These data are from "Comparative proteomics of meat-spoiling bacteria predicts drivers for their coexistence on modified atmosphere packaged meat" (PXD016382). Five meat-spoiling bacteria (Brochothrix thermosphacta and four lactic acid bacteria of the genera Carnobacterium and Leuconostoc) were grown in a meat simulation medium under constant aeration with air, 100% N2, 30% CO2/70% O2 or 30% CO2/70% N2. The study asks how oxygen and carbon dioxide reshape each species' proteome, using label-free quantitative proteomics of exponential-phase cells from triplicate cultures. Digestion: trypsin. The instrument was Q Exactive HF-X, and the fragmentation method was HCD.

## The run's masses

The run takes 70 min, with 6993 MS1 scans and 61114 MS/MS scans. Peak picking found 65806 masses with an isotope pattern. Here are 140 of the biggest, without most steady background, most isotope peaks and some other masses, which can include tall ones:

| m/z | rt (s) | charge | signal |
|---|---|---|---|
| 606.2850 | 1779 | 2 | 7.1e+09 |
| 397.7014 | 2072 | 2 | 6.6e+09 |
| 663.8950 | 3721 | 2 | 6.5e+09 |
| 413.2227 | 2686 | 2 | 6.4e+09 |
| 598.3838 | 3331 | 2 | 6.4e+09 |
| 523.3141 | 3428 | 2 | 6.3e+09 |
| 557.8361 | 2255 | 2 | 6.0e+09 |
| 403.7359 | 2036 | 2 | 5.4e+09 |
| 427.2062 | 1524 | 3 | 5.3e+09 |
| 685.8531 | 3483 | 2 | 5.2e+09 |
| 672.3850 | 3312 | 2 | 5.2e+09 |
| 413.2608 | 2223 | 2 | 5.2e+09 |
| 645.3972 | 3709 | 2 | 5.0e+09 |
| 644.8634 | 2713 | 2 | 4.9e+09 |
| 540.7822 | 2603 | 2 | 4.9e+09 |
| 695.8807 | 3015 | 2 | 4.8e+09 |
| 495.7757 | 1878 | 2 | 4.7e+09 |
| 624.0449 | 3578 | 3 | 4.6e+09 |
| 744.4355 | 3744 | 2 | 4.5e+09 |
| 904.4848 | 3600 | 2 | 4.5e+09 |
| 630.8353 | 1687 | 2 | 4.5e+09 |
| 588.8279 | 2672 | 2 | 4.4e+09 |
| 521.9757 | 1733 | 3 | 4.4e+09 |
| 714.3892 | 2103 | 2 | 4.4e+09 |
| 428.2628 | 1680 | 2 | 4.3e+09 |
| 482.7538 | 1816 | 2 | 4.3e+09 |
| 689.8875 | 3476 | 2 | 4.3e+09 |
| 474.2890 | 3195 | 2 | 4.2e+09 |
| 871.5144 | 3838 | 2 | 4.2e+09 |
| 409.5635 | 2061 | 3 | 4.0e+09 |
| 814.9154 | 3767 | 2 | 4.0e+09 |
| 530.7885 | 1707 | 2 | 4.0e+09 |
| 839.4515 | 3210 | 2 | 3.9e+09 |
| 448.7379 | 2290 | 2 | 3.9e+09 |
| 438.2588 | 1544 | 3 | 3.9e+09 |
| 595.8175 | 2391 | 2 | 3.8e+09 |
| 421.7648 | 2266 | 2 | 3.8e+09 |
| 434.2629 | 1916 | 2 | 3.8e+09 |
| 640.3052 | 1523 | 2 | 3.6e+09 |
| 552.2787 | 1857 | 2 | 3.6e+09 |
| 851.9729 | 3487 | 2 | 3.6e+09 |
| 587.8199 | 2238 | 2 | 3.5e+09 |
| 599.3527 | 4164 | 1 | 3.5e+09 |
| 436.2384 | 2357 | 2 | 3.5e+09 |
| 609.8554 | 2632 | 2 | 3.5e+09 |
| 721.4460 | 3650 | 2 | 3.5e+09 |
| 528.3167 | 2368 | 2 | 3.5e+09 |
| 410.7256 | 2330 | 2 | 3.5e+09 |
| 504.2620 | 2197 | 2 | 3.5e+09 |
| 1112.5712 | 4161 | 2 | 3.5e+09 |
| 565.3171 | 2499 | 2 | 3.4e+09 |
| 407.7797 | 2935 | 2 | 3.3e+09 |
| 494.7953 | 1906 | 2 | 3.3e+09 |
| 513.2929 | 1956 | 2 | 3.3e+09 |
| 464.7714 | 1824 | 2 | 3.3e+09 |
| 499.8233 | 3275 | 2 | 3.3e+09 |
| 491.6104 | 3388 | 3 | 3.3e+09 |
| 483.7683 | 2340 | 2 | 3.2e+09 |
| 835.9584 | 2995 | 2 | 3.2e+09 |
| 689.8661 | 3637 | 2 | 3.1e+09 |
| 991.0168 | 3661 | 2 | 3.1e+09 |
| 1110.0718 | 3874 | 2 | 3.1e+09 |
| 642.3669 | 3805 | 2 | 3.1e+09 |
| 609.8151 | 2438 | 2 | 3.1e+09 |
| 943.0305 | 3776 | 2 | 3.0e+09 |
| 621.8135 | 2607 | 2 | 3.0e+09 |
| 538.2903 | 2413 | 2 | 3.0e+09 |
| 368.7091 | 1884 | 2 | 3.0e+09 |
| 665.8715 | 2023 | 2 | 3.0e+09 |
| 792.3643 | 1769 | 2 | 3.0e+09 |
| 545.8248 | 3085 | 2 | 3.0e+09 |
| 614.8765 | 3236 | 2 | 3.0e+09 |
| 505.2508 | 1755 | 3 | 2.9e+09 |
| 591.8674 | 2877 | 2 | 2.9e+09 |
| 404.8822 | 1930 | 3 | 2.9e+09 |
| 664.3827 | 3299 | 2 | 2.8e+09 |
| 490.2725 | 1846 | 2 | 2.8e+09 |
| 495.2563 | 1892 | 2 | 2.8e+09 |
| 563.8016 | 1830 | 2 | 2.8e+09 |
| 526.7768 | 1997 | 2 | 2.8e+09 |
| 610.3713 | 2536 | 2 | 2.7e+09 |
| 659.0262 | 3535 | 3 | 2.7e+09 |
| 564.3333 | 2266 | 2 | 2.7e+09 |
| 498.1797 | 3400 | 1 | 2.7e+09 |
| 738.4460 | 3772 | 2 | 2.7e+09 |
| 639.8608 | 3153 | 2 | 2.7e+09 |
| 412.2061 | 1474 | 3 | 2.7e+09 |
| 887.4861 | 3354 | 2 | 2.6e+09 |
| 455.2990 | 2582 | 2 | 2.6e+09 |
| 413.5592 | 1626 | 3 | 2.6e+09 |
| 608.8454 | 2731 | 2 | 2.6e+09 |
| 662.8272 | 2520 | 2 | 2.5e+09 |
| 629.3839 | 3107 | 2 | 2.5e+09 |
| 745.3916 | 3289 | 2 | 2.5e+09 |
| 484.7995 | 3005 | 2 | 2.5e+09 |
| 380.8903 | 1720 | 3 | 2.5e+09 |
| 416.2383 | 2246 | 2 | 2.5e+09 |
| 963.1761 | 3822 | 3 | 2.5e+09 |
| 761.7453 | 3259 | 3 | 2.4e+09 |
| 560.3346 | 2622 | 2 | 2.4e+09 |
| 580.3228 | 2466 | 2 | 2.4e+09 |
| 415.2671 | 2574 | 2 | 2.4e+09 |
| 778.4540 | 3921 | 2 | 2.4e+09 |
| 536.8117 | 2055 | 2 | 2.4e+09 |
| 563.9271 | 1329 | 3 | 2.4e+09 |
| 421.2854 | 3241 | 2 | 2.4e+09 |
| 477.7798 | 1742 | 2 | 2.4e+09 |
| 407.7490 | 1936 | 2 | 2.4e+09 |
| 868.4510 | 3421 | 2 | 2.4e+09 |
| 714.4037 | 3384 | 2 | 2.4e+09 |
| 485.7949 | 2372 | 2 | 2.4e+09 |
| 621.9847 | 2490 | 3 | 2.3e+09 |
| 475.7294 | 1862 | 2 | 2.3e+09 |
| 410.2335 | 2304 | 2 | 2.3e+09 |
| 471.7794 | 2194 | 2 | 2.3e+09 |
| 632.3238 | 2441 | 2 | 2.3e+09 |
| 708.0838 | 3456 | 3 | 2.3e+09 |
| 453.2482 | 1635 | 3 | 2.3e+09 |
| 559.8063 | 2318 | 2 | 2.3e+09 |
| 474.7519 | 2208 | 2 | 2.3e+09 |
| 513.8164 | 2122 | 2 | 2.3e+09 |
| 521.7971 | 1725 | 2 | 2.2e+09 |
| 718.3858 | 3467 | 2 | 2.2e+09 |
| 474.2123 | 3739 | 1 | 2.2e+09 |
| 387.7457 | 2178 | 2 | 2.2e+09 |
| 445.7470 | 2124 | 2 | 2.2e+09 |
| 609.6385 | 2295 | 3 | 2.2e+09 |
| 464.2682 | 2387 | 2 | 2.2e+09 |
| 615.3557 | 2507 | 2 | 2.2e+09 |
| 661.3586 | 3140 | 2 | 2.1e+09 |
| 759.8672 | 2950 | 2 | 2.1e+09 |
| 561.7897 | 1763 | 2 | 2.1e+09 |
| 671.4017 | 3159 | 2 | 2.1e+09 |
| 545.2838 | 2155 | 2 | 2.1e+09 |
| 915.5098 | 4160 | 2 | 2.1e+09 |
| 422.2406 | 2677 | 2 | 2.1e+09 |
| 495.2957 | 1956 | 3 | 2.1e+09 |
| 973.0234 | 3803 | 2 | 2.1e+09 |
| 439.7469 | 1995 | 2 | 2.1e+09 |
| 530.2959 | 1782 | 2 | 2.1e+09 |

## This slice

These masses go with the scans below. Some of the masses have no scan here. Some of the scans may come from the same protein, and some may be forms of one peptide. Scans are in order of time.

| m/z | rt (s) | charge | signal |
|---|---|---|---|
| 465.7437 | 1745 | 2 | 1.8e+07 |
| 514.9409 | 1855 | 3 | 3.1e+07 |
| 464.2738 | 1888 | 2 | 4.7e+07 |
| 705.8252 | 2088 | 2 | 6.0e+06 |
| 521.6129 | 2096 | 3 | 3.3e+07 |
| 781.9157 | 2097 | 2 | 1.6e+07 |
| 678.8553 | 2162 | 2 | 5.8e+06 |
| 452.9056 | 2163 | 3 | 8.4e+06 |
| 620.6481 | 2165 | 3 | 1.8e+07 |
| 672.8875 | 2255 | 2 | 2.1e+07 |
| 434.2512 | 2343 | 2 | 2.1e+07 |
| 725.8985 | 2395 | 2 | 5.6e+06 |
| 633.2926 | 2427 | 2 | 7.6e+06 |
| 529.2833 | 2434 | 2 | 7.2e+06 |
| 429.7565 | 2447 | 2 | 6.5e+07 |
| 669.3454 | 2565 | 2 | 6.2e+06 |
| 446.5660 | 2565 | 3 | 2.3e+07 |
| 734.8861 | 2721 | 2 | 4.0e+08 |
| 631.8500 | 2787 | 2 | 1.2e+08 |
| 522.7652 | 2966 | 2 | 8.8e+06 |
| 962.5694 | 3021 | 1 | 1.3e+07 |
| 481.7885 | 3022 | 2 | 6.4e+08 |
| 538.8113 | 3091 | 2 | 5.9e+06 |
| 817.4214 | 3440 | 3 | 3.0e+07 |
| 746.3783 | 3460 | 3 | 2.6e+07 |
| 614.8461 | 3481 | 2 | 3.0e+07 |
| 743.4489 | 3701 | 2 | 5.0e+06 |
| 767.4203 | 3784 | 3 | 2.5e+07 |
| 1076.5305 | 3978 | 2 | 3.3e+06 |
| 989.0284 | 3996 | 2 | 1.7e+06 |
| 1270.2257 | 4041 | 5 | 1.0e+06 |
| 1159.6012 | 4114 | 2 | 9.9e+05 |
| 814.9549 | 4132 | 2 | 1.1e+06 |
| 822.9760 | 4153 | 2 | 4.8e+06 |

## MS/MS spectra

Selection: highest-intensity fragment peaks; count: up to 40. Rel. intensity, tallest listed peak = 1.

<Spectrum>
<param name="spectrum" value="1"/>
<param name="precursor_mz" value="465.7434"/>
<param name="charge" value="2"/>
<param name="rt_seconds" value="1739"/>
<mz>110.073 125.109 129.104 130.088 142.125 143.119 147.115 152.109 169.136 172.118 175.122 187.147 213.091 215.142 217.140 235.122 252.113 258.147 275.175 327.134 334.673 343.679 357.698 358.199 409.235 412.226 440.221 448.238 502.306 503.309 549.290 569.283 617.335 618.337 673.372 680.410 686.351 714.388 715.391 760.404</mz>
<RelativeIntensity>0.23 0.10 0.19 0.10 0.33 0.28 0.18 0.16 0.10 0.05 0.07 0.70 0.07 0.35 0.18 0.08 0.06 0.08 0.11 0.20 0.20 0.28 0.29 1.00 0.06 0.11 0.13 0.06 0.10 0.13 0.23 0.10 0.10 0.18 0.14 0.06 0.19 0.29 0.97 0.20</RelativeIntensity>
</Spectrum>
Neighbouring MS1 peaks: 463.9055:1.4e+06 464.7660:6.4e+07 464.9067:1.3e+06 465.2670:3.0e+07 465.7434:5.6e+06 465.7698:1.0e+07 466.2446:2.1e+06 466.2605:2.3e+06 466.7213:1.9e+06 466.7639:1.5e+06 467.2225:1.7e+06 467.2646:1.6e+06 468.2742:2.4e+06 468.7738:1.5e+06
Hits:
1. MLHTC[Carbamidomethyl]IR (prob. 98%)
Assigned peaks:
ion	m/z
y5^2	343.679
imm(H)	110.073
y4	549.290
y5-H2O^2	334.673
y5	686.351
a2	217.140
y1	175.122
y3	448.238

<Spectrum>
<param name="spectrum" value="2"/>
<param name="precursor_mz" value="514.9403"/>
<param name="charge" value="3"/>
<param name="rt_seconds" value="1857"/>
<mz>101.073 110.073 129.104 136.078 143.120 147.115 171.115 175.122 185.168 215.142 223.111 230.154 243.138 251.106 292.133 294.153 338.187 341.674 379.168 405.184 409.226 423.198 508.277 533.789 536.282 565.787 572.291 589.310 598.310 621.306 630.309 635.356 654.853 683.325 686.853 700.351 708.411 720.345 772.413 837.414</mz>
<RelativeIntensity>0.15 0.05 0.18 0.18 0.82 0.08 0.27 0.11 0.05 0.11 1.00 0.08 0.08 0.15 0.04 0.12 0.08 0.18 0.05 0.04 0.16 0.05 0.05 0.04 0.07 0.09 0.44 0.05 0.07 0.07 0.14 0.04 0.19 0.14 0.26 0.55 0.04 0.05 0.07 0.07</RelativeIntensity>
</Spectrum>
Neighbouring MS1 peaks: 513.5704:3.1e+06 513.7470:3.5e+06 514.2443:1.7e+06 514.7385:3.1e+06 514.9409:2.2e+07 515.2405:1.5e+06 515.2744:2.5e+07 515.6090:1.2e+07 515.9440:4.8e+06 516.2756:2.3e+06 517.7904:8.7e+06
Hits:
1. GLLEDDKHVIEM[Oxidation]K (prob. 45%)
2. AVLEDDKHVIEM[Oxidation]K (prob. 45%)
Another sequence also explains some of the peaks.
Assigned peaks (best match):
ion	m/z
a2	143.120
b2	171.115
y11^2	686.853
y11-CH4SO^2	654.853
y1-H2O	129.104
y10^2	630.309
y2	294.153
y9^2	565.787
y2-CH4SO	230.154
y1	147.115
y10-H2O^2	621.306
y4	536.282
y6	772.413
y10-CH4SO^2	598.310
y3	423.198
imm(H)	110.073
y8^2	508.277
y5	635.356
y9-CH4SO^2	533.789
y3-H2O	405.184
y6-CH4SO	708.411

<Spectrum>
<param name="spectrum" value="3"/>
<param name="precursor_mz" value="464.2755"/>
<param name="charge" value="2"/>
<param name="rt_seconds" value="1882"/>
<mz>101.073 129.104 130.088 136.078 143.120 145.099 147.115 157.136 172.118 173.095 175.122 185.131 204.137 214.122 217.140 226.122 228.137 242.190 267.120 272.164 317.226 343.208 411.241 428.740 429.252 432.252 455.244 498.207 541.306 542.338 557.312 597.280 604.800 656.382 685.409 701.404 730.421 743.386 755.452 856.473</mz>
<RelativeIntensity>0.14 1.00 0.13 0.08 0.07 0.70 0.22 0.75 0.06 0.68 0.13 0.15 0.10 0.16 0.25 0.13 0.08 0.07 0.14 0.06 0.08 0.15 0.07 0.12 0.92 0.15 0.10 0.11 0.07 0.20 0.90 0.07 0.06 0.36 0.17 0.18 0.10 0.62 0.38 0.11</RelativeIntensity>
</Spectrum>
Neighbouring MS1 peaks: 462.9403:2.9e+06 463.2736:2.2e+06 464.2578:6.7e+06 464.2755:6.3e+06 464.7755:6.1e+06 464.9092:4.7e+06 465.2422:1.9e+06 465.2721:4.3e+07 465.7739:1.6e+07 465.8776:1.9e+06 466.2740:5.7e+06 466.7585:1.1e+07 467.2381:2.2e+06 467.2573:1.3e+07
Hits:
1. TAVNLPQGK (prob. 99%)
Assigned peaks:
ion	m/z
y1-H2O	129.104
y4	429.252
a2	145.099
b2	173.095
y7	755.452
y6	656.382
y1	147.115
y5	542.338
imm(Q)	101.073
y1-NH3	130.088
y2	204.137
y4-H2O	411.241
b3	272.164

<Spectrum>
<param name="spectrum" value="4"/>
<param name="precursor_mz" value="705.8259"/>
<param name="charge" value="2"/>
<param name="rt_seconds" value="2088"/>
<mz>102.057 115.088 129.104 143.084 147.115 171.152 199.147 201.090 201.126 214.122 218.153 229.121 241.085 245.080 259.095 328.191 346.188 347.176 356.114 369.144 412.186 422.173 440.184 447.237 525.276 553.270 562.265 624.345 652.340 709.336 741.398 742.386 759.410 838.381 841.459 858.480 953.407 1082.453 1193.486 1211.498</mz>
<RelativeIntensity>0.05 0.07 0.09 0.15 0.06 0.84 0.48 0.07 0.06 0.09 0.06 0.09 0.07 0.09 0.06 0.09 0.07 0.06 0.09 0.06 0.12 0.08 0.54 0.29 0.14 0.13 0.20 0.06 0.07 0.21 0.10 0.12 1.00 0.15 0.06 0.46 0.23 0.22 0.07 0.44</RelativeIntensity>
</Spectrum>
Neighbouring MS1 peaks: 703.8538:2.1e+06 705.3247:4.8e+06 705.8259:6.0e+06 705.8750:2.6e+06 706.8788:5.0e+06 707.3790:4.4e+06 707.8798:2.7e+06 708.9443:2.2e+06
Hits:
1. VVEEDEFDTGNR at M+1 (prob. 99%)
Assigned peaks:
ion	m/z
a2	171.152
b2	199.147
y10	1211.498
y4	447.237
y8	953.407
y9	1082.453
y6	709.336
y5	562.265
y7	838.381
internal VE	229.121
b3	328.191
internal ED	245.080
y10-H2O	1193.486
internal EE-H2O	241.085
y3	346.188
internal VE-CO	201.126
internal EE	259.095
imm(E)	102.057

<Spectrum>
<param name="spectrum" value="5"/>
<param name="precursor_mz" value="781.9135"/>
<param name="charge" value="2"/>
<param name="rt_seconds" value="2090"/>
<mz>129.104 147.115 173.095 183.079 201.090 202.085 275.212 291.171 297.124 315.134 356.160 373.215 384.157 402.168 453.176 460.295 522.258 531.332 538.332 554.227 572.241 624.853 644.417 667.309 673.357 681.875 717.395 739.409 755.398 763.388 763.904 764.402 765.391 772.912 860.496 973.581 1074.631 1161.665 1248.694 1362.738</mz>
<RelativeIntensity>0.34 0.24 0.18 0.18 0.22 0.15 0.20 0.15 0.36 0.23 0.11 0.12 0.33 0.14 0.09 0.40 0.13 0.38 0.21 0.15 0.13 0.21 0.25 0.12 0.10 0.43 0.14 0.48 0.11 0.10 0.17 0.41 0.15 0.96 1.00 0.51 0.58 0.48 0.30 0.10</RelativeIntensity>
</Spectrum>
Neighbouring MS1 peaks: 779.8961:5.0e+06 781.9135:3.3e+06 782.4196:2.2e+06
Hits:
1. EANSSTLSELAGQKK (prob. 99%)
Assigned peaks:
ion	m/z
y8	860.496
prec-H2O^2	772.912
y10	1074.631
y9	973.581
y11	1161.665
y13^2	681.875
y4	460.295
y5	531.332
b3-H2O	297.124
y1-H2O	129.104
b4-H2O	384.157
y12	1248.694
y6	644.417
y1	147.115
b3	315.134
b2	201.090
y12^2	624.853
y2	275.212
a2	173.095
b2-H2O	183.079
internal NS	202.085
y14^2	717.395
b4	402.168
b6-H2O	572.241
y13	1362.738
y13-NH3^2	673.357

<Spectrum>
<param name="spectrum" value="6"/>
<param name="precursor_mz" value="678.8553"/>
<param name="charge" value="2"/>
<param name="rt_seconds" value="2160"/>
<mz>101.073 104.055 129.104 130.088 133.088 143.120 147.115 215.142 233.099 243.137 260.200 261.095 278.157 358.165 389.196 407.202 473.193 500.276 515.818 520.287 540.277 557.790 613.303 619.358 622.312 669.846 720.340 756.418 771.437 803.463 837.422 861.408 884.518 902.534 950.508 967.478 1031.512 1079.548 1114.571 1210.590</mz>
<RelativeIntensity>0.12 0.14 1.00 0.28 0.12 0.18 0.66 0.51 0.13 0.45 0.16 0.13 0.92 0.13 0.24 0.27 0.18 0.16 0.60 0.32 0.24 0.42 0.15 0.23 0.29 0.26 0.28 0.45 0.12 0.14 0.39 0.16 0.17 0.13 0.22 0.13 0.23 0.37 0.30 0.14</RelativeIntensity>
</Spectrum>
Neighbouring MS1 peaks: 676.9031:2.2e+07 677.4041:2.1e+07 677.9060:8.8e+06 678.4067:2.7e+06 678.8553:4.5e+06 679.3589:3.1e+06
Hits:
1. LEDDKHVIEMK (prob. 99%)
Assigned peaks:
ion	m/z
y1-H2O	129.104
y2	278.157
y1	147.115
a2	215.142
y6	756.418
b2	243.137
y9^2	557.790
b7	837.422
b9	1079.548
y4	520.287
y9	1114.571
y10^2	622.312
y1-NH3	130.088
b6-H2O	720.340
y3	407.202
prec-H2O^2	669.846
b9^2	540.277
y5	619.358
b8	950.508
b4	473.193
y7	884.518
y8^2	500.276
y10-H2O^2	613.303
b10	1210.590
imm(M)	104.055
internal EM-CO	233.099
b3	358.165
internal EM	261.095

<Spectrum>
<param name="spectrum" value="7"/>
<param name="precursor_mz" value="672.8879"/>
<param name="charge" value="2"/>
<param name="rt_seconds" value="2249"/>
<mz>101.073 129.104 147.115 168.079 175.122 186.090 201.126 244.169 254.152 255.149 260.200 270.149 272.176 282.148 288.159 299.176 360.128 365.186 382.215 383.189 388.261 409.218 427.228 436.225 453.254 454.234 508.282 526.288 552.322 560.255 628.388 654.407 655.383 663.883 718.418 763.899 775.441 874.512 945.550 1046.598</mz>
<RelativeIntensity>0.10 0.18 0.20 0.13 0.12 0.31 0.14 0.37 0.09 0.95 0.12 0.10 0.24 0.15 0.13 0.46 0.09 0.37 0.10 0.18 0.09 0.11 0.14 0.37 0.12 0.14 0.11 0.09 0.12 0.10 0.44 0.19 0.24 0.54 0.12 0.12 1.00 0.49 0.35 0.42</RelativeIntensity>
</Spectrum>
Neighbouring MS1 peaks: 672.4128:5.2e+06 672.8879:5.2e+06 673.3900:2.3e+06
Hits:
1. QGLTAVGTTQQLK (prob. 99%)
Assigned peaks:
ion	m/z
y7	775.441
prec-H2O^2	663.883
y8	874.512
b3	299.176
y10	1046.598
y9	945.550
b2	186.090
y1	147.115
y1-H2O	129.104
b3-NH3	282.148
b5-NH3	454.234
b2-H2O	168.079
b5-H2O	453.254
y2	260.200
b6-H2O	552.322
y6	718.418
b4-H2O	382.215
a1	101.073
y3	388.261

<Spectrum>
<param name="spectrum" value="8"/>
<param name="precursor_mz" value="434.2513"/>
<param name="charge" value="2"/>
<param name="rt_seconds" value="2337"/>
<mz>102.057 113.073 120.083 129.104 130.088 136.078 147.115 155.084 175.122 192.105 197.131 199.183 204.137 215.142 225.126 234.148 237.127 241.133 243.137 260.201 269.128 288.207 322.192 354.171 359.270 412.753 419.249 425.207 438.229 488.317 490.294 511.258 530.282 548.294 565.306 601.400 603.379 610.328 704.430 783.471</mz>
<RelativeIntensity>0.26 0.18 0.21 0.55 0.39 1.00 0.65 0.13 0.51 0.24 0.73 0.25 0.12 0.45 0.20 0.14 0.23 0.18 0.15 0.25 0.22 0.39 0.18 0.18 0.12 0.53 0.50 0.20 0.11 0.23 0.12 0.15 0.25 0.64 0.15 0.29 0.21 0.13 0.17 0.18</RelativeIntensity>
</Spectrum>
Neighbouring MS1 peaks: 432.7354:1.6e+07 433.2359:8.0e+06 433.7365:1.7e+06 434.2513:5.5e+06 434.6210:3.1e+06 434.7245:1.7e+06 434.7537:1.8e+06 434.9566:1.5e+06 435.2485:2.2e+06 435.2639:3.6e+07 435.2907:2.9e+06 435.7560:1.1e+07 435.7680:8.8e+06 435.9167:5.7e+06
Hits:
1. YTLTIEK (prob. 95%)
Assigned peaks:
ion	m/z
imm(Y)	136.078
y1	147.115
y1-NH3	130.088
a2	237.127
y5	603.379
y6	704.430
y4	490.294

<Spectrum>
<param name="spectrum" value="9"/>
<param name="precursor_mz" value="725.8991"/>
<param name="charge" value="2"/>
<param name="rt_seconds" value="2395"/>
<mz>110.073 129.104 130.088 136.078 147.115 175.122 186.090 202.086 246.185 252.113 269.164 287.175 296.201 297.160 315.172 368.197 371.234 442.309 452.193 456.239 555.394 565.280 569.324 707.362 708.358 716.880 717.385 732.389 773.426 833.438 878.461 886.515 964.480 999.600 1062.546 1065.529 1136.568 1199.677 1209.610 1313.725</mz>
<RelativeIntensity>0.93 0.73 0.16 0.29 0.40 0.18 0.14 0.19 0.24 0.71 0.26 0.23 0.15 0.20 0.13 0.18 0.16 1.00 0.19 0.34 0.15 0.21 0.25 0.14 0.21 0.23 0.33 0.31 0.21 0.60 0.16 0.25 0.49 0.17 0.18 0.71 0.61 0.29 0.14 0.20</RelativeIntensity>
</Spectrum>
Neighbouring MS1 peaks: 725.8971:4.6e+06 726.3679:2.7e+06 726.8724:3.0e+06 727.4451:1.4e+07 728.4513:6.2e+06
Hits:
1. HNAEILAEANQLK (prob. 99%)
Assigned peaks:
ion	m/z
imm(H)	110.073
y1-H2O	129.104
b2	252.113
y1	147.115
prec-NH3^2	717.385
y11	1199.677
y8	886.515
b5	565.280
y7	773.426
y12	1313.725
b4	452.193
y9	999.600
y1-NH3	130.088
y3-NH3	371.234
Likely also present: GGSIATMTYIGSHR/2 at m/z 725.87, with y1 175.122, b3 202.086, b4 315.172, y4 456.239, y5 569.324, y6 732.389, y7 833.438, y8 964.480, y9 1065.529, y10 1136.568

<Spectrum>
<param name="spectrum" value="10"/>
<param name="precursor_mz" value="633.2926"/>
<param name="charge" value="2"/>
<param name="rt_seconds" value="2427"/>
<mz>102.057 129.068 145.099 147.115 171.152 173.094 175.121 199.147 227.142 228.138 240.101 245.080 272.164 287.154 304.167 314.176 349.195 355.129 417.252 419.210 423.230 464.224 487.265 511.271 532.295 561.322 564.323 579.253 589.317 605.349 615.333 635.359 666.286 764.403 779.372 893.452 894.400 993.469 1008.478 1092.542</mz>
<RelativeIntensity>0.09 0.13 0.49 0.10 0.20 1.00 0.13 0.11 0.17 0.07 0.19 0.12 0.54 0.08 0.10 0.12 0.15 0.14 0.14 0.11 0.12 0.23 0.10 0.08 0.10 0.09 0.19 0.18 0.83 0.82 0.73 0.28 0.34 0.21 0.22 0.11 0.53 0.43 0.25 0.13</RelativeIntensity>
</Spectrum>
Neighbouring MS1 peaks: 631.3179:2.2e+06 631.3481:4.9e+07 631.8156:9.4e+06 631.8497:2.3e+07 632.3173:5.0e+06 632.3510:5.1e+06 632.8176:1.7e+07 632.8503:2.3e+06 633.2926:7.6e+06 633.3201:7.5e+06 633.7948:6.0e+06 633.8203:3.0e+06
Hits:
1. EQDEEAFLER (prob. 99%)
Assigned peaks:
ion	m/z
y5	635.359
y8	1008.478
y6	764.403
b2-H2O	240.101
y4	564.323
b3-H2O	355.129
y3	417.252
y1	175.121
y7	893.452
y2	304.167
a1	102.057

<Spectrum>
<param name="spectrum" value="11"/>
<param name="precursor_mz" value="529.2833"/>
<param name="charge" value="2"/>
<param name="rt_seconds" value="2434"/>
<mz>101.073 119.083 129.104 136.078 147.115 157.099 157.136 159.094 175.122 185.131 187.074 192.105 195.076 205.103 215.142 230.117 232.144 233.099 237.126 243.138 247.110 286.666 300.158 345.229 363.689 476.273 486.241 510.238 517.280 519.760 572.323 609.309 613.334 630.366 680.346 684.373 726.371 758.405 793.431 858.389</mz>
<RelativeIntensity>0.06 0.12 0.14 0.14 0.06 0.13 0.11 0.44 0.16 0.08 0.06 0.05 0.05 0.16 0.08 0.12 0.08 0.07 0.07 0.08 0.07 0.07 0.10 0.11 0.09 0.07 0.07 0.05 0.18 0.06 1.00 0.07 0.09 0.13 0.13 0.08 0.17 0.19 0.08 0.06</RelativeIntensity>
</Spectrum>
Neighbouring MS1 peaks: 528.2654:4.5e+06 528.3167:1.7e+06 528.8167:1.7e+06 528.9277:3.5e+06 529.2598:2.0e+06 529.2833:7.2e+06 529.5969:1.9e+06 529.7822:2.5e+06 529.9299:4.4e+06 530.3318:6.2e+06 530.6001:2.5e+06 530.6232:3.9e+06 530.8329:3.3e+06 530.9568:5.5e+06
Hits:
1. ADIWPATQR (prob. 95%)
Assigned peaks:
ion	m/z
y5	572.323
imm(W)	159.094
y6	758.405
y1	175.122
internal TQ	230.117
b3	300.158
y5^2	286.666
b4	486.241
b2	187.074
imm(Q)	101.073

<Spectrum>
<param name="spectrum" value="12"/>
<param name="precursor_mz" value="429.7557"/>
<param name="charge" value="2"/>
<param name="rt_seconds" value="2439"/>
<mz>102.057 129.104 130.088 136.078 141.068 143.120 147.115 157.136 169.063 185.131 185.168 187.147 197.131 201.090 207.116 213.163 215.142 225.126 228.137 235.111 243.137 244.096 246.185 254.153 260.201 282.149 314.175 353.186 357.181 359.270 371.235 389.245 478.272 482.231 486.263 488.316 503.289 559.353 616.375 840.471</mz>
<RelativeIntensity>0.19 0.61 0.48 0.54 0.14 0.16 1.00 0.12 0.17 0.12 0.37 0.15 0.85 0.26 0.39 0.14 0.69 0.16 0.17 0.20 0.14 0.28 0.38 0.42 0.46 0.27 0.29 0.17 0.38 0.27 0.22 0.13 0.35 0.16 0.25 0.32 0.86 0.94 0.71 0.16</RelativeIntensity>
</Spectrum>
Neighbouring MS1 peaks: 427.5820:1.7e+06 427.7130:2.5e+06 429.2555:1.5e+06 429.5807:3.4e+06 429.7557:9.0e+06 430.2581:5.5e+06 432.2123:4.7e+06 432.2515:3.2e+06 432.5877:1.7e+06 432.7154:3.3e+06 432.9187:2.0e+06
Hits:
1. EGIAEIVK (prob. 95%)
2. EIGAEIVK (prob. 5%)
The order of two neighbouring residues is in doubt.
Assigned peaks (best match):
ion	m/z
y1	147.115
y5	559.353
y1-H2O	129.104
y1-NH3	130.088
y2	246.185
y4	488.316
internal IAE	314.175
y3	359.270
b3-H2O	282.149
a1	102.057
b4-H2O	353.186
b2-H2O	169.063
b5-H2O	482.231

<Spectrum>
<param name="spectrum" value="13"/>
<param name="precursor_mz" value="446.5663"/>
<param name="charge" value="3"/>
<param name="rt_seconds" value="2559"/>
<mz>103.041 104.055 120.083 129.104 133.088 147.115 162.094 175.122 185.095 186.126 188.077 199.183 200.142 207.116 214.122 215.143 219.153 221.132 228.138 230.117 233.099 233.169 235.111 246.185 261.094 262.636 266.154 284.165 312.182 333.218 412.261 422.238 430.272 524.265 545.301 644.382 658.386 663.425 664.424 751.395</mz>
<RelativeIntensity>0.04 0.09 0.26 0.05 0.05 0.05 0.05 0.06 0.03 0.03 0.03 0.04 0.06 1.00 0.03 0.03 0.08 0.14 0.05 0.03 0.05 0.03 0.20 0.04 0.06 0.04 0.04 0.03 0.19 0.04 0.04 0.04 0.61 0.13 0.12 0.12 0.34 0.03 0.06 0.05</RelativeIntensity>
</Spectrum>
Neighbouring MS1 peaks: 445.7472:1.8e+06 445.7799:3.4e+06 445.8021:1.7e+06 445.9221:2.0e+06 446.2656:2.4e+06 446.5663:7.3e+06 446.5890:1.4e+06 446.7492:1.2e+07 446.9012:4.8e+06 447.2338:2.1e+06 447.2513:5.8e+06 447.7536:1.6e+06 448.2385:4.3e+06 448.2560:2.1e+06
Hits:
1. MEINVNLPDHR (prob. 90%)
Assigned peaks:
ion	m/z
y2	312.182
y4	524.265
imm(M)	104.055
y1	175.122
b2	261.094
a2	233.099
y6	751.395
y4^2	262.636
Likely also present: SFLDPSVK/2 at m/z 446.75, with y1 147.115, b2 235.111, y2 246.185, y3 333.218, y4 430.272, y5 545.301, y6 658.386

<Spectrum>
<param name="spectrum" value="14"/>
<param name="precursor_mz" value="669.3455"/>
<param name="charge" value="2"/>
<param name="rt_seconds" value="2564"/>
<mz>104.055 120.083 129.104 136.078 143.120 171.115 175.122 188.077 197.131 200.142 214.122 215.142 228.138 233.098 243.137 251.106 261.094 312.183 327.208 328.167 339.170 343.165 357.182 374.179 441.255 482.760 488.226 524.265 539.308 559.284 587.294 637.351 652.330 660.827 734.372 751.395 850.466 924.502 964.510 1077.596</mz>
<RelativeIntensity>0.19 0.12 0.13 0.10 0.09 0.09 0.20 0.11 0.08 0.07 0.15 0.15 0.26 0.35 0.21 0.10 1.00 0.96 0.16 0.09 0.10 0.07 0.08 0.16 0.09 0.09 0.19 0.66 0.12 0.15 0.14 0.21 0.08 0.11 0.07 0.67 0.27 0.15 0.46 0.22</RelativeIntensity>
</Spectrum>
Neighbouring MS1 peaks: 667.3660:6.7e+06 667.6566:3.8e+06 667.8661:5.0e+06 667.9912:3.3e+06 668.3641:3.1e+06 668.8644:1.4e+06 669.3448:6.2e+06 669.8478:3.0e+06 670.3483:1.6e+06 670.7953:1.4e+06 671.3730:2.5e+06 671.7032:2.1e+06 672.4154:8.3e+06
The same neutral mass as scan 13, at another charge and at about the same time. Recurring here: that scan's b2, y1, y2, y4 and y6.
Hits:
1. MEINVNLPDHR (prob. 99%)
Assigned peaks:
ion	m/z
b2	261.094
y2	312.183
y6	751.395
y4	524.265
y8	964.510
a2	233.098
y7	850.466
internal IN	228.138
y9	1077.596
internal EI	243.137
y5	637.351
y1	175.122
imm(M)	104.055
b4	488.226
internal INV	327.208
b3	374.179
internal NV	214.122
internal EI-CO	215.142
b5	587.294
prec-NH3^2	660.827
internal EIN-H2O	339.170
internal INVN	441.255
y8^2	482.760
internal NVN	328.167
internal EIN	357.182
internal IN-CO	200.142
y6-NH3	734.372

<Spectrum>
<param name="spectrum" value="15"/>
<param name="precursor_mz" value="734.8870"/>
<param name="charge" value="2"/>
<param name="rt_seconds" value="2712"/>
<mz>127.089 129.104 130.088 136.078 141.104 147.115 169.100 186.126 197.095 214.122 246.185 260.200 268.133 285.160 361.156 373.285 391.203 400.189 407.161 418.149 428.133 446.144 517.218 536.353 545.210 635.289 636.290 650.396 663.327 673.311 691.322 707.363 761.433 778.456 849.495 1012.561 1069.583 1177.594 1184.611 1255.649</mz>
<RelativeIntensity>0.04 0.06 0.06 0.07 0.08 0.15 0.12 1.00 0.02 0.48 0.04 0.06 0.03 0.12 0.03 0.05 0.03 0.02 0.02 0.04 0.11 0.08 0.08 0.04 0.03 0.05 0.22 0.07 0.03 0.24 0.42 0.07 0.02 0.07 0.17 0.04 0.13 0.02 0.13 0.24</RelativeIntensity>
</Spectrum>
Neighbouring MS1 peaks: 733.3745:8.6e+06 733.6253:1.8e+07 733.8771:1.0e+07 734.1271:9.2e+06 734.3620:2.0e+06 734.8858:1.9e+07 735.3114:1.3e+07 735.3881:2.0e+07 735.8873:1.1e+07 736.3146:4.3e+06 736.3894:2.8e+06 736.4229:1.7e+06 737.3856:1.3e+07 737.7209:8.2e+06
Hits:
1. NVADGYAQNYLIK (prob. 99%)
Assigned peaks:
ion	m/z
a2	186.126
b2	214.122
y11	1255.649
y7	849.495
y1	147.115
y10	1184.611
y9	1069.583
b3	285.160
imm(Y)	136.078
y5	650.396
y6	778.456
y1-NH3	130.088
y2	260.200
y1-H2O	129.104
y3	373.285
y8	1012.561
y4	536.353
b3-NH3	268.133
internal NYL	391.203
b2-NH3	197.095
b4	400.189
y6-NH3	761.433
internal ADGY	407.161

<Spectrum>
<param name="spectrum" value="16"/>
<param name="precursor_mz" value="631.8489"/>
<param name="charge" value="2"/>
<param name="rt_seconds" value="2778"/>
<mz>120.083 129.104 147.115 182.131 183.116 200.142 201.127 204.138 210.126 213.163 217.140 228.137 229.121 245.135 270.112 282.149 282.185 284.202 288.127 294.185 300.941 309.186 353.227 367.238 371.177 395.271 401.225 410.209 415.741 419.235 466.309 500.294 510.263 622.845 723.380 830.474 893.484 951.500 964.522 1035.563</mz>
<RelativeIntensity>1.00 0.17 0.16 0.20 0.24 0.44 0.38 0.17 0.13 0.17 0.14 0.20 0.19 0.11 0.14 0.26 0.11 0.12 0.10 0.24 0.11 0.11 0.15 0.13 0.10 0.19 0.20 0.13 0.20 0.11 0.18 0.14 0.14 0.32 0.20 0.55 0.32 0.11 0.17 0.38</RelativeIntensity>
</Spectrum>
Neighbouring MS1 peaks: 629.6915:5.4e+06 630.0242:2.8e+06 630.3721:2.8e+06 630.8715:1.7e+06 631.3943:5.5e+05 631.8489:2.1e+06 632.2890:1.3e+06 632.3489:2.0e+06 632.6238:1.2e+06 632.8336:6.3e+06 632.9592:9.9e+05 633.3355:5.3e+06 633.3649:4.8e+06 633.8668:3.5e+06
Hits:
1. QVAAGLNVTDFK (prob. 99%)
Assigned peaks:
ion	m/z
imm(F)	120.083
a2	200.142
y10	1035.563
internal VT	201.127
prec-H2O^2	622.845
y8	893.484
b3-NH3	282.149
y2	294.185
internal VT-H2O	183.116
b2	228.137
y6	723.380
y9	964.522
y1-H2O	129.104
y1	147.115
y4	510.263
b5-NH3	410.209
b2-H2O	210.126
b10-H2O	951.500

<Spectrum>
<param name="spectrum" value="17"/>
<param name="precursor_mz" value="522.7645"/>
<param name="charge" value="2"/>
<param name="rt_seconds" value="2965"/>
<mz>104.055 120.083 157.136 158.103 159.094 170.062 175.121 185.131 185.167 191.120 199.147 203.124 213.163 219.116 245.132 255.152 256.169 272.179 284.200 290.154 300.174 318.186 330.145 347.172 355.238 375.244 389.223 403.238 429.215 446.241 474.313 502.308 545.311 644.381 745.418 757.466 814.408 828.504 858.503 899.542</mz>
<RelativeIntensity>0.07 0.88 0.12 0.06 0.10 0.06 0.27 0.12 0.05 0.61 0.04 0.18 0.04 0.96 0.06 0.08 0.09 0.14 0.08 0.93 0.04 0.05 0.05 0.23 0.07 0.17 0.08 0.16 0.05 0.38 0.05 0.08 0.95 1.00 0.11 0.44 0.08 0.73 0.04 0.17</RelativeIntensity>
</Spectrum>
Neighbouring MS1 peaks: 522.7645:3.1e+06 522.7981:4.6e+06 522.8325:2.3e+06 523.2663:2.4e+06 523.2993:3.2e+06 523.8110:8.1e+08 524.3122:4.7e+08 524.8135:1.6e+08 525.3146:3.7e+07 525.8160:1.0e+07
Hits:
1. MVDIEFYK (prob. 60%)
Assigned peaks:
ion	m/z
imm(F)	120.083
a2	203.124
y6	814.408
imm(M)	104.055

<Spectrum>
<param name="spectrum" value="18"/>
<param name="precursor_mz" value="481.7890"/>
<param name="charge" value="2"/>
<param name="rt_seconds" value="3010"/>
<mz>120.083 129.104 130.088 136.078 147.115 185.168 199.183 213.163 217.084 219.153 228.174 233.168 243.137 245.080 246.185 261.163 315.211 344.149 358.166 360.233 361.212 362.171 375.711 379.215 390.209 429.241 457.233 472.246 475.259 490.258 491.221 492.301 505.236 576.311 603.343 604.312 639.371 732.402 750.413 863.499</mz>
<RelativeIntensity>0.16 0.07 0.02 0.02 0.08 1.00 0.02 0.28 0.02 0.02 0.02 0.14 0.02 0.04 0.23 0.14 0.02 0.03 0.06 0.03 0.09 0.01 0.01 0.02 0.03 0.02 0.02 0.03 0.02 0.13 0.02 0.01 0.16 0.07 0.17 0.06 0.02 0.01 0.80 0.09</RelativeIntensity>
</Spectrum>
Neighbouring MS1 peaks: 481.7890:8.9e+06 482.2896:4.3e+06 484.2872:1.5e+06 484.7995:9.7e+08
Hits:
1. VIFLEDVK (prob. 99%)
Assigned peaks:
ion	m/z
a2	185.168
y6	750.413
b2	213.163
y2	246.185
y5	603.343
imm(F)	120.083
internal FLED	505.236
internal IF	261.163
internal IF-CO	233.168
y4	490.258
y3	361.212
y7	863.499
y1	147.115
y1-H2O	129.104
internal LED	358.166
internal ED	245.080
b3	360.233
y4-H2O	472.246
internal FLE	390.209
internal EDV	344.149
y1-NH3	130.088
y2-H2O	228.174
internal LEDV	457.233
internal LE	243.137
internal ED-CO	217.084
y6^2	375.711
y6-H2O	732.402

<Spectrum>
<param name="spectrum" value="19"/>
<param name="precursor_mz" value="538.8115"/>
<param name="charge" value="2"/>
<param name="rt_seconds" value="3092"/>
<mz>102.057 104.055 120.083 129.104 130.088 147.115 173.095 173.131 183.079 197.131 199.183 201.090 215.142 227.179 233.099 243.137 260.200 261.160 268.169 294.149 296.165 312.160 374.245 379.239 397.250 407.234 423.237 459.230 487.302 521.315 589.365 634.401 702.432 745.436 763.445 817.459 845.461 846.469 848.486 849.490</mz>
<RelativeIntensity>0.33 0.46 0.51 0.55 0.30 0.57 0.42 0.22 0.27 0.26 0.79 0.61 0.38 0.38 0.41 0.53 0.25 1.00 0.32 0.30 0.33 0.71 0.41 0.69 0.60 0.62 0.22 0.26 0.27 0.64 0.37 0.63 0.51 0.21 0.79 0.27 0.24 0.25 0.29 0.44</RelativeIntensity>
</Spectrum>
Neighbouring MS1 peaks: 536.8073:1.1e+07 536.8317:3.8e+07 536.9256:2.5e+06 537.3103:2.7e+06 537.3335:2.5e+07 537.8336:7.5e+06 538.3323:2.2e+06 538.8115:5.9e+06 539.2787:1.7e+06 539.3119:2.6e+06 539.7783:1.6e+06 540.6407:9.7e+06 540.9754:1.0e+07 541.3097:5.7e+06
Hits:
1. EAIELFINK (prob. 99%)
Assigned peaks:
ion	m/z
y2	261.160
y6	763.445
y4	521.315
y5	634.401
b2	201.090
y1	147.115
y1-H2O	129.104
imm(F)	120.083
a2	173.095
y3	374.245
b3-H2O	296.165
a1	102.057
y1-NH3	130.088
b2-H2O	183.079
y6-H2O	745.436

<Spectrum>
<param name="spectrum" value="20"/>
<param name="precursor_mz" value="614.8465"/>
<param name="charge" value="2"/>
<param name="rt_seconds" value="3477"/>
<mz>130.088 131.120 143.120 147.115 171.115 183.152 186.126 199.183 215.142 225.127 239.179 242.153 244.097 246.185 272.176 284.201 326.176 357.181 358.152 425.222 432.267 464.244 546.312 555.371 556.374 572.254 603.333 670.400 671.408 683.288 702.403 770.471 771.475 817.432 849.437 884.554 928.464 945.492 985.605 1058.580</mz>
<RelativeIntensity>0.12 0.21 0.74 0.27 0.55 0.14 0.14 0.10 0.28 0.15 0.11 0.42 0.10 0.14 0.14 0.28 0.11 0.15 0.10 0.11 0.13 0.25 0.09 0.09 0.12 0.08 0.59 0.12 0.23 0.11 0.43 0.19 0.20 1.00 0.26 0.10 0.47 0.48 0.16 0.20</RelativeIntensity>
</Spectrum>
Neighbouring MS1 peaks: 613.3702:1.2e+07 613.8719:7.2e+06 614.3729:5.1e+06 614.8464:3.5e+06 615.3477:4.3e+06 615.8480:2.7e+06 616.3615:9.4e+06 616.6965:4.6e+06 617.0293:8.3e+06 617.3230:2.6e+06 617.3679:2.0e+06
Hits:
1. GLLQDVGNWVK (prob. 99%)
Assigned peaks:
ion	m/z
y7	817.432
a2	143.120
y5	603.333
b2	171.115
y8	945.492
y8-NH3	928.464
y6	702.403
internal LQ	242.153
b3	284.201
y1	147.115
y8-H2O^2	464.244
y9	1058.580
internal LQD	357.181
y2	246.185
y3	432.267
y1-NH3	130.088
internal QD	244.097
y4	546.312

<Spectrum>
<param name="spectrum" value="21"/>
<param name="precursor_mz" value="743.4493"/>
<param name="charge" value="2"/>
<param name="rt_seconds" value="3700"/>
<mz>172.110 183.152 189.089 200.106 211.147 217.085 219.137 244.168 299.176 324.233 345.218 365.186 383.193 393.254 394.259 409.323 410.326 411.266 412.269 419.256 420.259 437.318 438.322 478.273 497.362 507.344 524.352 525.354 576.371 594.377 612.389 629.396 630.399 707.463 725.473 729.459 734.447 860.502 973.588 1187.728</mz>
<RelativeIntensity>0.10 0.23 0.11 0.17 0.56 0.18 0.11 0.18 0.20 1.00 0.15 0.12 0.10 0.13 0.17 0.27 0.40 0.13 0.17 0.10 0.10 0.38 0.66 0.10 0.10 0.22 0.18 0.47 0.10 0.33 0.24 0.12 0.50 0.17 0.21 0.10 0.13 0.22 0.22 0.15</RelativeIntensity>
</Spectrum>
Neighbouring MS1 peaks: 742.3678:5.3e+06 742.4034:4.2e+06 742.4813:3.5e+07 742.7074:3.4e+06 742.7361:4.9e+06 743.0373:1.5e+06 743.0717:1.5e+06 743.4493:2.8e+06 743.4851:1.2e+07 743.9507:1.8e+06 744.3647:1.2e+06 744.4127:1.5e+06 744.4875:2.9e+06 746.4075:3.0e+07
Hits:
1. QAVTLLMATLVTPK (prob. 99%)
Assigned peaks:
ion	m/z
y9	973.588
y8	860.502
b3	299.176
y2	244.168
b2	200.106
y3	345.218
y11	1187.728
prec-H2O^2	734.447
y7	729.459
a2	172.110

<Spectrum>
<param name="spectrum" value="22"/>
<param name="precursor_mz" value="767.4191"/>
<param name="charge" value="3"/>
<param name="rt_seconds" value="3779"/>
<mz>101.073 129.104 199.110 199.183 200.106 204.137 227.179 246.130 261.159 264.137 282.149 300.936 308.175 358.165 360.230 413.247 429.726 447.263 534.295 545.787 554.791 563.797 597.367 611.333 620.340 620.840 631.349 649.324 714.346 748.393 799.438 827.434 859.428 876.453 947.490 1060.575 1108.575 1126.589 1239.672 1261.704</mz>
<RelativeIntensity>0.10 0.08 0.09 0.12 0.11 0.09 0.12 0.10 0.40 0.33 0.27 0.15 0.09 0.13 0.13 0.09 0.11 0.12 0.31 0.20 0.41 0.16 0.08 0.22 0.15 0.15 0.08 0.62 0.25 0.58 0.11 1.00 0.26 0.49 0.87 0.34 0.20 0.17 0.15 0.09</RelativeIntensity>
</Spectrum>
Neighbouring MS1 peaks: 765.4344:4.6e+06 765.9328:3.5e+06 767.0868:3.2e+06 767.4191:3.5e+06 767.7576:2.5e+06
Hits:
1. GLHFMQIPTTLLAQVDSSVGGK at M+1 (prob. 99%)
Assigned peaks:
ion	m/z
b7	827.434
y10	947.490
y7	649.324
y8	748.393
y9	876.453
b10-H2O^2	554.791
y3	261.159
y11	1060.575
y6	534.295
y9-NH3	859.428
b6	714.346
b11-H2O^2	611.333
b10-H2O	1108.575
b10	1126.589
b10^2	563.797
b11	1239.672
b11^2 13C	620.840
b11^2	620.340
y4	360.230
y5	447.263
internal LL	227.179
internal LL-CO	199.183
internal AQ	200.106
y9-H2O^2	429.726
a7	799.438
imm(Q)	101.073
y2	204.137
internal PT	199.110
internal IPTT	413.247
b3	308.175
y1-H2O	129.104
internal PTTLLA	597.367

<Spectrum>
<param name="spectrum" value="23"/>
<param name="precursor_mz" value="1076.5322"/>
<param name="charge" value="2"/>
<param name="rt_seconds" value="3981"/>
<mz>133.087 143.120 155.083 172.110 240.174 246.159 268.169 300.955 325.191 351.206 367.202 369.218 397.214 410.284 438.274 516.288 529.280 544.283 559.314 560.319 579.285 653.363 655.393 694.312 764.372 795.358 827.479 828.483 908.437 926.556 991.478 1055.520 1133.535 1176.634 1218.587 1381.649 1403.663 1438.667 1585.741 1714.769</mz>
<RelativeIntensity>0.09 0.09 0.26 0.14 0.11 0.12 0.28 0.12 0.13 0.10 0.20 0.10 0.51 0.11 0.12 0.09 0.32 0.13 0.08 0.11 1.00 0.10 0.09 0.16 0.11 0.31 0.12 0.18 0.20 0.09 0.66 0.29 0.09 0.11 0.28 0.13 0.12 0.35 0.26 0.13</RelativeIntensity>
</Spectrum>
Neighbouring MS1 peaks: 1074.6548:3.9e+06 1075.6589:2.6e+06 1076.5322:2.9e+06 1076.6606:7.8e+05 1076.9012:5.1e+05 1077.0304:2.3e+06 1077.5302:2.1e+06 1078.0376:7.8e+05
Hits:
1. GLPGLEFGYYFITDPDGYK (prob. 99%)
Assigned peaks:
ion	m/z
y5	579.285
y17^2	991.478
internal PGLE	397.214
y12	1438.667
y7	795.358
y9	1055.520
b3	268.169
y10	1218.587
internal PG	155.083
y13	1585.741
y3	367.202
y6	694.312
internal PGLEF	544.283
y11	1381.649
b4	325.191
b5	438.274
a5	410.284
a3	240.174
a2	143.120

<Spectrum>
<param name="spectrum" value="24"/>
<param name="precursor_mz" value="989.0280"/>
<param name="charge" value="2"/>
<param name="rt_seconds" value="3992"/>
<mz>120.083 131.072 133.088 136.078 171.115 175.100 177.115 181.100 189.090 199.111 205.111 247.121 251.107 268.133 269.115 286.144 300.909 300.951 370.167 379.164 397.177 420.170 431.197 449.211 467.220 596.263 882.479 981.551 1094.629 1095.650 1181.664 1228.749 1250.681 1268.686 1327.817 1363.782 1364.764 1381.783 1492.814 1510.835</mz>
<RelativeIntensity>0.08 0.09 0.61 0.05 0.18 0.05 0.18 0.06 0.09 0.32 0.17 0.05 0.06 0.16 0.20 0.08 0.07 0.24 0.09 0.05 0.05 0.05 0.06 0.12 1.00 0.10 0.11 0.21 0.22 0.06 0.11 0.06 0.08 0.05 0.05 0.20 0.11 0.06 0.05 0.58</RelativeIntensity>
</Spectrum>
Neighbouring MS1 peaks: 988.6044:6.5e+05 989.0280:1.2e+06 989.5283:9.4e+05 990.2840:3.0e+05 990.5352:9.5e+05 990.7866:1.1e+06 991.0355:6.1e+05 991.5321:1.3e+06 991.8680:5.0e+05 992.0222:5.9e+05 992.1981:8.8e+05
Hits: no confident match

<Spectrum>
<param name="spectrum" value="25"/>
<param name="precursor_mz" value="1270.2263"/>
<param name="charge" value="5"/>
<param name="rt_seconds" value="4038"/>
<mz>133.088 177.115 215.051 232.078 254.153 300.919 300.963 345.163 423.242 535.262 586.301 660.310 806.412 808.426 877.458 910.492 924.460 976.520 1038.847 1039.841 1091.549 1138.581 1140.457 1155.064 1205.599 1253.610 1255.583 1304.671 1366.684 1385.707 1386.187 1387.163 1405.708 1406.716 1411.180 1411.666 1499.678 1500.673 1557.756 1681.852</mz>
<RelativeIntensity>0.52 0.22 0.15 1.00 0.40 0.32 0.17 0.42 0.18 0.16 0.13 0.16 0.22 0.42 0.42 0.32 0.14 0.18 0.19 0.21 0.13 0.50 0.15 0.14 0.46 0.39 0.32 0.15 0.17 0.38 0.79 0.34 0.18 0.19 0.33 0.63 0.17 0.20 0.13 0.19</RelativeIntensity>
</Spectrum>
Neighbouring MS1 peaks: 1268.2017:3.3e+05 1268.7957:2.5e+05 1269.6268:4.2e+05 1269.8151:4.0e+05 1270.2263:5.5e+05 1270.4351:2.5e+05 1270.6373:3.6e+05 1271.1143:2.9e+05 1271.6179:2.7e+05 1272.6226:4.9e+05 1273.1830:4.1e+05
Hits: unknown

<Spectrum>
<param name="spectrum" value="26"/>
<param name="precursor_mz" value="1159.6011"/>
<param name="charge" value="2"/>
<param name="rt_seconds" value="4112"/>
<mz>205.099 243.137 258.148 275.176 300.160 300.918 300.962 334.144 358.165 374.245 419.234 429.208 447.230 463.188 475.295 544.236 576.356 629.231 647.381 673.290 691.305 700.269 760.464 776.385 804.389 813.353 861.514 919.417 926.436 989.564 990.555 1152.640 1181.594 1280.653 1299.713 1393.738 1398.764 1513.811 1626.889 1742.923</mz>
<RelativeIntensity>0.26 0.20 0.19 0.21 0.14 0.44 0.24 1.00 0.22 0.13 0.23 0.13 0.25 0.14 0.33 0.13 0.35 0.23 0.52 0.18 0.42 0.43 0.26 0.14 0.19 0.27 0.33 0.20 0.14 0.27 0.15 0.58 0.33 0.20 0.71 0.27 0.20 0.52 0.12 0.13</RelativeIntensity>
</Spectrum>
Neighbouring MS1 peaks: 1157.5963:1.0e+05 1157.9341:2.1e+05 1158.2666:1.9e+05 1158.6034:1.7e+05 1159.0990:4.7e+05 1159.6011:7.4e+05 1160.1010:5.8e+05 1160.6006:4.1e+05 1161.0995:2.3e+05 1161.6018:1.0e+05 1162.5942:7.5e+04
Hits:
1. FGEIEDIDVFYQTIATTVQK at M+1 (prob. 99%)
Assigned peaks:
ion	m/z
b3	334.144
y11	1299.713
y10	1152.640
y6	647.381
y13	1513.811
b6	691.305
y4	475.295
y8	861.514
b2	205.099
y7	760.464
b4	447.230
a4	419.234
internal IED	358.165
y2	275.176
internal EI	243.137
b8	919.417
b7	804.389
y2-NH3	258.148
b6-H2O	673.290
internal GEI	300.160
y3	374.245
y14	1626.889

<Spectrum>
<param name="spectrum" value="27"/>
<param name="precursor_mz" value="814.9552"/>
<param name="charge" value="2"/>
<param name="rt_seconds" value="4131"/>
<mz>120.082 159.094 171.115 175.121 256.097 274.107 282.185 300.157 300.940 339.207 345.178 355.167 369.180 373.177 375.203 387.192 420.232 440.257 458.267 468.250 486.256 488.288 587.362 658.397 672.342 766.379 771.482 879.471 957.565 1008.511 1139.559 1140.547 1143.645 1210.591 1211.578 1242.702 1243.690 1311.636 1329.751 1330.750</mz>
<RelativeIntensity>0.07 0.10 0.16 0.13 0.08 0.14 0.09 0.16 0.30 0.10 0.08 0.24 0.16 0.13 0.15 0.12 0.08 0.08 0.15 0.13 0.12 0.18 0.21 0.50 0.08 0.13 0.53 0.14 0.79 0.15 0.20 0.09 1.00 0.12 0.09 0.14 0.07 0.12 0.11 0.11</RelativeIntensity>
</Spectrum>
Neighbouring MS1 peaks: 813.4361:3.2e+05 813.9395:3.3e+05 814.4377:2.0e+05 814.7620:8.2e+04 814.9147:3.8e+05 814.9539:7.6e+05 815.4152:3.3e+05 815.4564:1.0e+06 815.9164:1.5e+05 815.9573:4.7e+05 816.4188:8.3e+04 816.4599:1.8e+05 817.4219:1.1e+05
Hits:
1. IGESVWWLAVLAER (prob. 99%)
Assigned peaks:
ion	m/z
y9	1143.645
y8	957.565
y7	771.482
y6	658.397
y5	587.362
y4	488.288
b2	171.115
b3	300.157
b4-H2O	369.180
y3	375.203
a5	458.267
internal GES	274.107
y10	1242.702
y1	175.121
internal GESV	373.177
b5-H2O	468.250
b5	486.256
b4	387.192
y11 13C	1330.750
y11	1329.751
imm(W)	159.094
b6	672.342
internal GES-H2O	256.097
Likely also present: FGITAMEITDEVFR/2 at m/z 814.91, with y6 766.379, y7 879.471, y8 1008.511, y9 1139.559, y10 1210.591, y11 1311.636

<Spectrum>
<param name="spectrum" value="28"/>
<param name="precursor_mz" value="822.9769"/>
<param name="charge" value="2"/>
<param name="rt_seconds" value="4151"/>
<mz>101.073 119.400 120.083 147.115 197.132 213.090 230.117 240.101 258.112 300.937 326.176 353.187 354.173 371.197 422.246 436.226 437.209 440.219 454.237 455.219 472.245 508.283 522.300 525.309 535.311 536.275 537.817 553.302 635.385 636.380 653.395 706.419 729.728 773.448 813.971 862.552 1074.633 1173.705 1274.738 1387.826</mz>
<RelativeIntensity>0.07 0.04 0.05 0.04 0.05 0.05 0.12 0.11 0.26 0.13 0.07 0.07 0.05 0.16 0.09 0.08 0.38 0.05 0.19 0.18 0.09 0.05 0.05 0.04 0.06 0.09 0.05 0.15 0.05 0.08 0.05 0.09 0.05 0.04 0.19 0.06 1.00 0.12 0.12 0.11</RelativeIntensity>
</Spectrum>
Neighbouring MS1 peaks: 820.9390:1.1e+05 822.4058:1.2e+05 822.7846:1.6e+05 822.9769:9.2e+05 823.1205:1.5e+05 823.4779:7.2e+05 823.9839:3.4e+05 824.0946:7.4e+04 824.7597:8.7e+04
Hits:
1. QELTVPDLLTLFQK (prob. 99%)
Assigned peaks:
ion	m/z
y9	1074.633
b2	258.112
prec-H2O^2	813.971
b4-H2O	454.237
b4-NH3	455.219
b3	371.197
b5-H2O	553.302
a2	230.117
y11	1274.738
y10	1173.705
y12	1387.826
b2-H2O	240.101
b4	472.245
y3	422.246
y5	636.380
internal PDL	326.176
b3-H2O	353.187
a1	101.073
y7	862.552
b3-NH3	354.173
internal PD	213.090
internal PDLLTL	653.395
internal VP	197.132
y9^2	537.817
imm(F)	120.083
y1	147.115

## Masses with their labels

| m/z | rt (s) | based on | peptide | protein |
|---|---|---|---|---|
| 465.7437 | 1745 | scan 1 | MLHTC[Carbamidomethyl]IR | gloA |
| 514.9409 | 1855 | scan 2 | GLLEDDKHVIEM[Oxidation]K (only a guess) | - |
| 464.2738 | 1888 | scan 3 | TAVNLPQGK | aroB |
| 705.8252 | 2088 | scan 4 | VVEEDEFDTGNR at M+1 | aroB |
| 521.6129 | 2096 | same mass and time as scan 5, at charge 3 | EANSSTLSELAGQKK | rplI |
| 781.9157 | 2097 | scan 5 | EANSSTLSELAGQKK | rplI |
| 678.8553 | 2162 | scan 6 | LEDDKHVIEMK | rplI |
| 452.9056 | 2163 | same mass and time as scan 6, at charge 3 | LEDDKHVIEMK | rplI |
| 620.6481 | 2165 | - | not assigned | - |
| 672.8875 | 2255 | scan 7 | QGLTAVGTTQQLK | aroB |
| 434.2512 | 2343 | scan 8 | YTLTIEK | aroB |
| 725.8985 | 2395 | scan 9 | HNAEILAEANQLK | rplI |
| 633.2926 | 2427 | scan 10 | EQDEEAFLER | Uncharacterized protein (A0A2R8A387) |
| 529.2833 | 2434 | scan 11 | ADIWPATQR | MazG-like protein (A0A7Z8G3U6) |
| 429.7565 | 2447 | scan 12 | EGIAEIVK | aroB |
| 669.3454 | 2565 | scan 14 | MEINVNLPDHR | aroB |
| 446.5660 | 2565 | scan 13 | MEINVNLPDHR | aroB |
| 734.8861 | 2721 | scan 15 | NVADGYAQNYLIK | rplI |
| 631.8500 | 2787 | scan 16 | QVAAGLNVTDFK | gloA |
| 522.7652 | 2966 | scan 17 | MVDIEFYK (uncertain) | Uncharacterized protein (A0A2R8A387), if the peptide is right |
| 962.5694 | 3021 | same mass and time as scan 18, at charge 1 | VIFLEDVK | rplI |
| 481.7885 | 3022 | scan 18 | VIFLEDVK | rplI |
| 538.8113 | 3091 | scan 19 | EAIELFINK | MazG-like protein (A0A7Z8G3U6) |
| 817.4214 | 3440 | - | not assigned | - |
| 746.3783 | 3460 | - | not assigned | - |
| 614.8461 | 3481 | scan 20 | GLLQDVGNWVK | aroB |
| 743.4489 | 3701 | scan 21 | QAVTLLMATLVTPK | ABC transporter ATP-binding protein (A0AAW8RGQ3) |
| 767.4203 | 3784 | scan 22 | GLHFMQIPTTLLAQVDSSVGGK at M+1 | aroB |
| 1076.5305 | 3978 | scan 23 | GLPGLEFGYYFITDPDGYK | gloA |
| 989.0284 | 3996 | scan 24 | not assigned | - |
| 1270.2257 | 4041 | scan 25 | not assigned | - |
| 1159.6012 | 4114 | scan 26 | FGEIEDIDVFYQTIATTVQK at M+1 | Uncharacterized protein (A0A2R8A387) |
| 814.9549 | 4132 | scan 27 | IGESVWWLAVLAER | MazG-like protein (A0A7Z8G3U6) |
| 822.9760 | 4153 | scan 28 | QELTVPDLLTLFQK | ABC transporter ATP-binding protein (A0AAW8RGQ3) |

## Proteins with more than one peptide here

- Scans 1, 16 and 23: 3 peptides of Aldoketomutase (gloA, A0A4R9CNC2). These scans cover residues 5-11 and 90-120 of its 126 residues.
- Scans 3, 4, 7, 8, 12, 13, 14, 20 and 22: 8 peptides of 3-dehydroquinate synthase (aroB, A0A7Z8D056). These scans cover residues 1-29, 121-151, 180-187, 227-238 and 280-292 of its 356 residues.
- Scans 5, 6, 9, 15 and 18: 5 peptides of Large ribosomal subunit protein bL9 (rplI, A0A5F0N325). These scans cover residues 3-10, 20-32, 38-52, 57-69 and 72-82 of its 151 residues.
- Scans 10 and 26: 2 peptides of Uncharacterized protein (CKN69_07060, A0A2R8A387). These scans cover residues 9-18 and 23-42 of its 81 residues. Scan 17 may belong here too.
- Scans 11, 19 and 27: 3 peptides of MazG-like protein (CKN69_09095, A0A7Z8G3U6). These scans cover residues 53-61, 70-83 and 90-98 of its 104 residues.
- Scans 21 and 28: 2 peptides of ABC transporter ATP-binding protein (MX635_13195, A0AAW8RGQ3). These scans cover residues 158-171 and 240-253 of its 267 residues.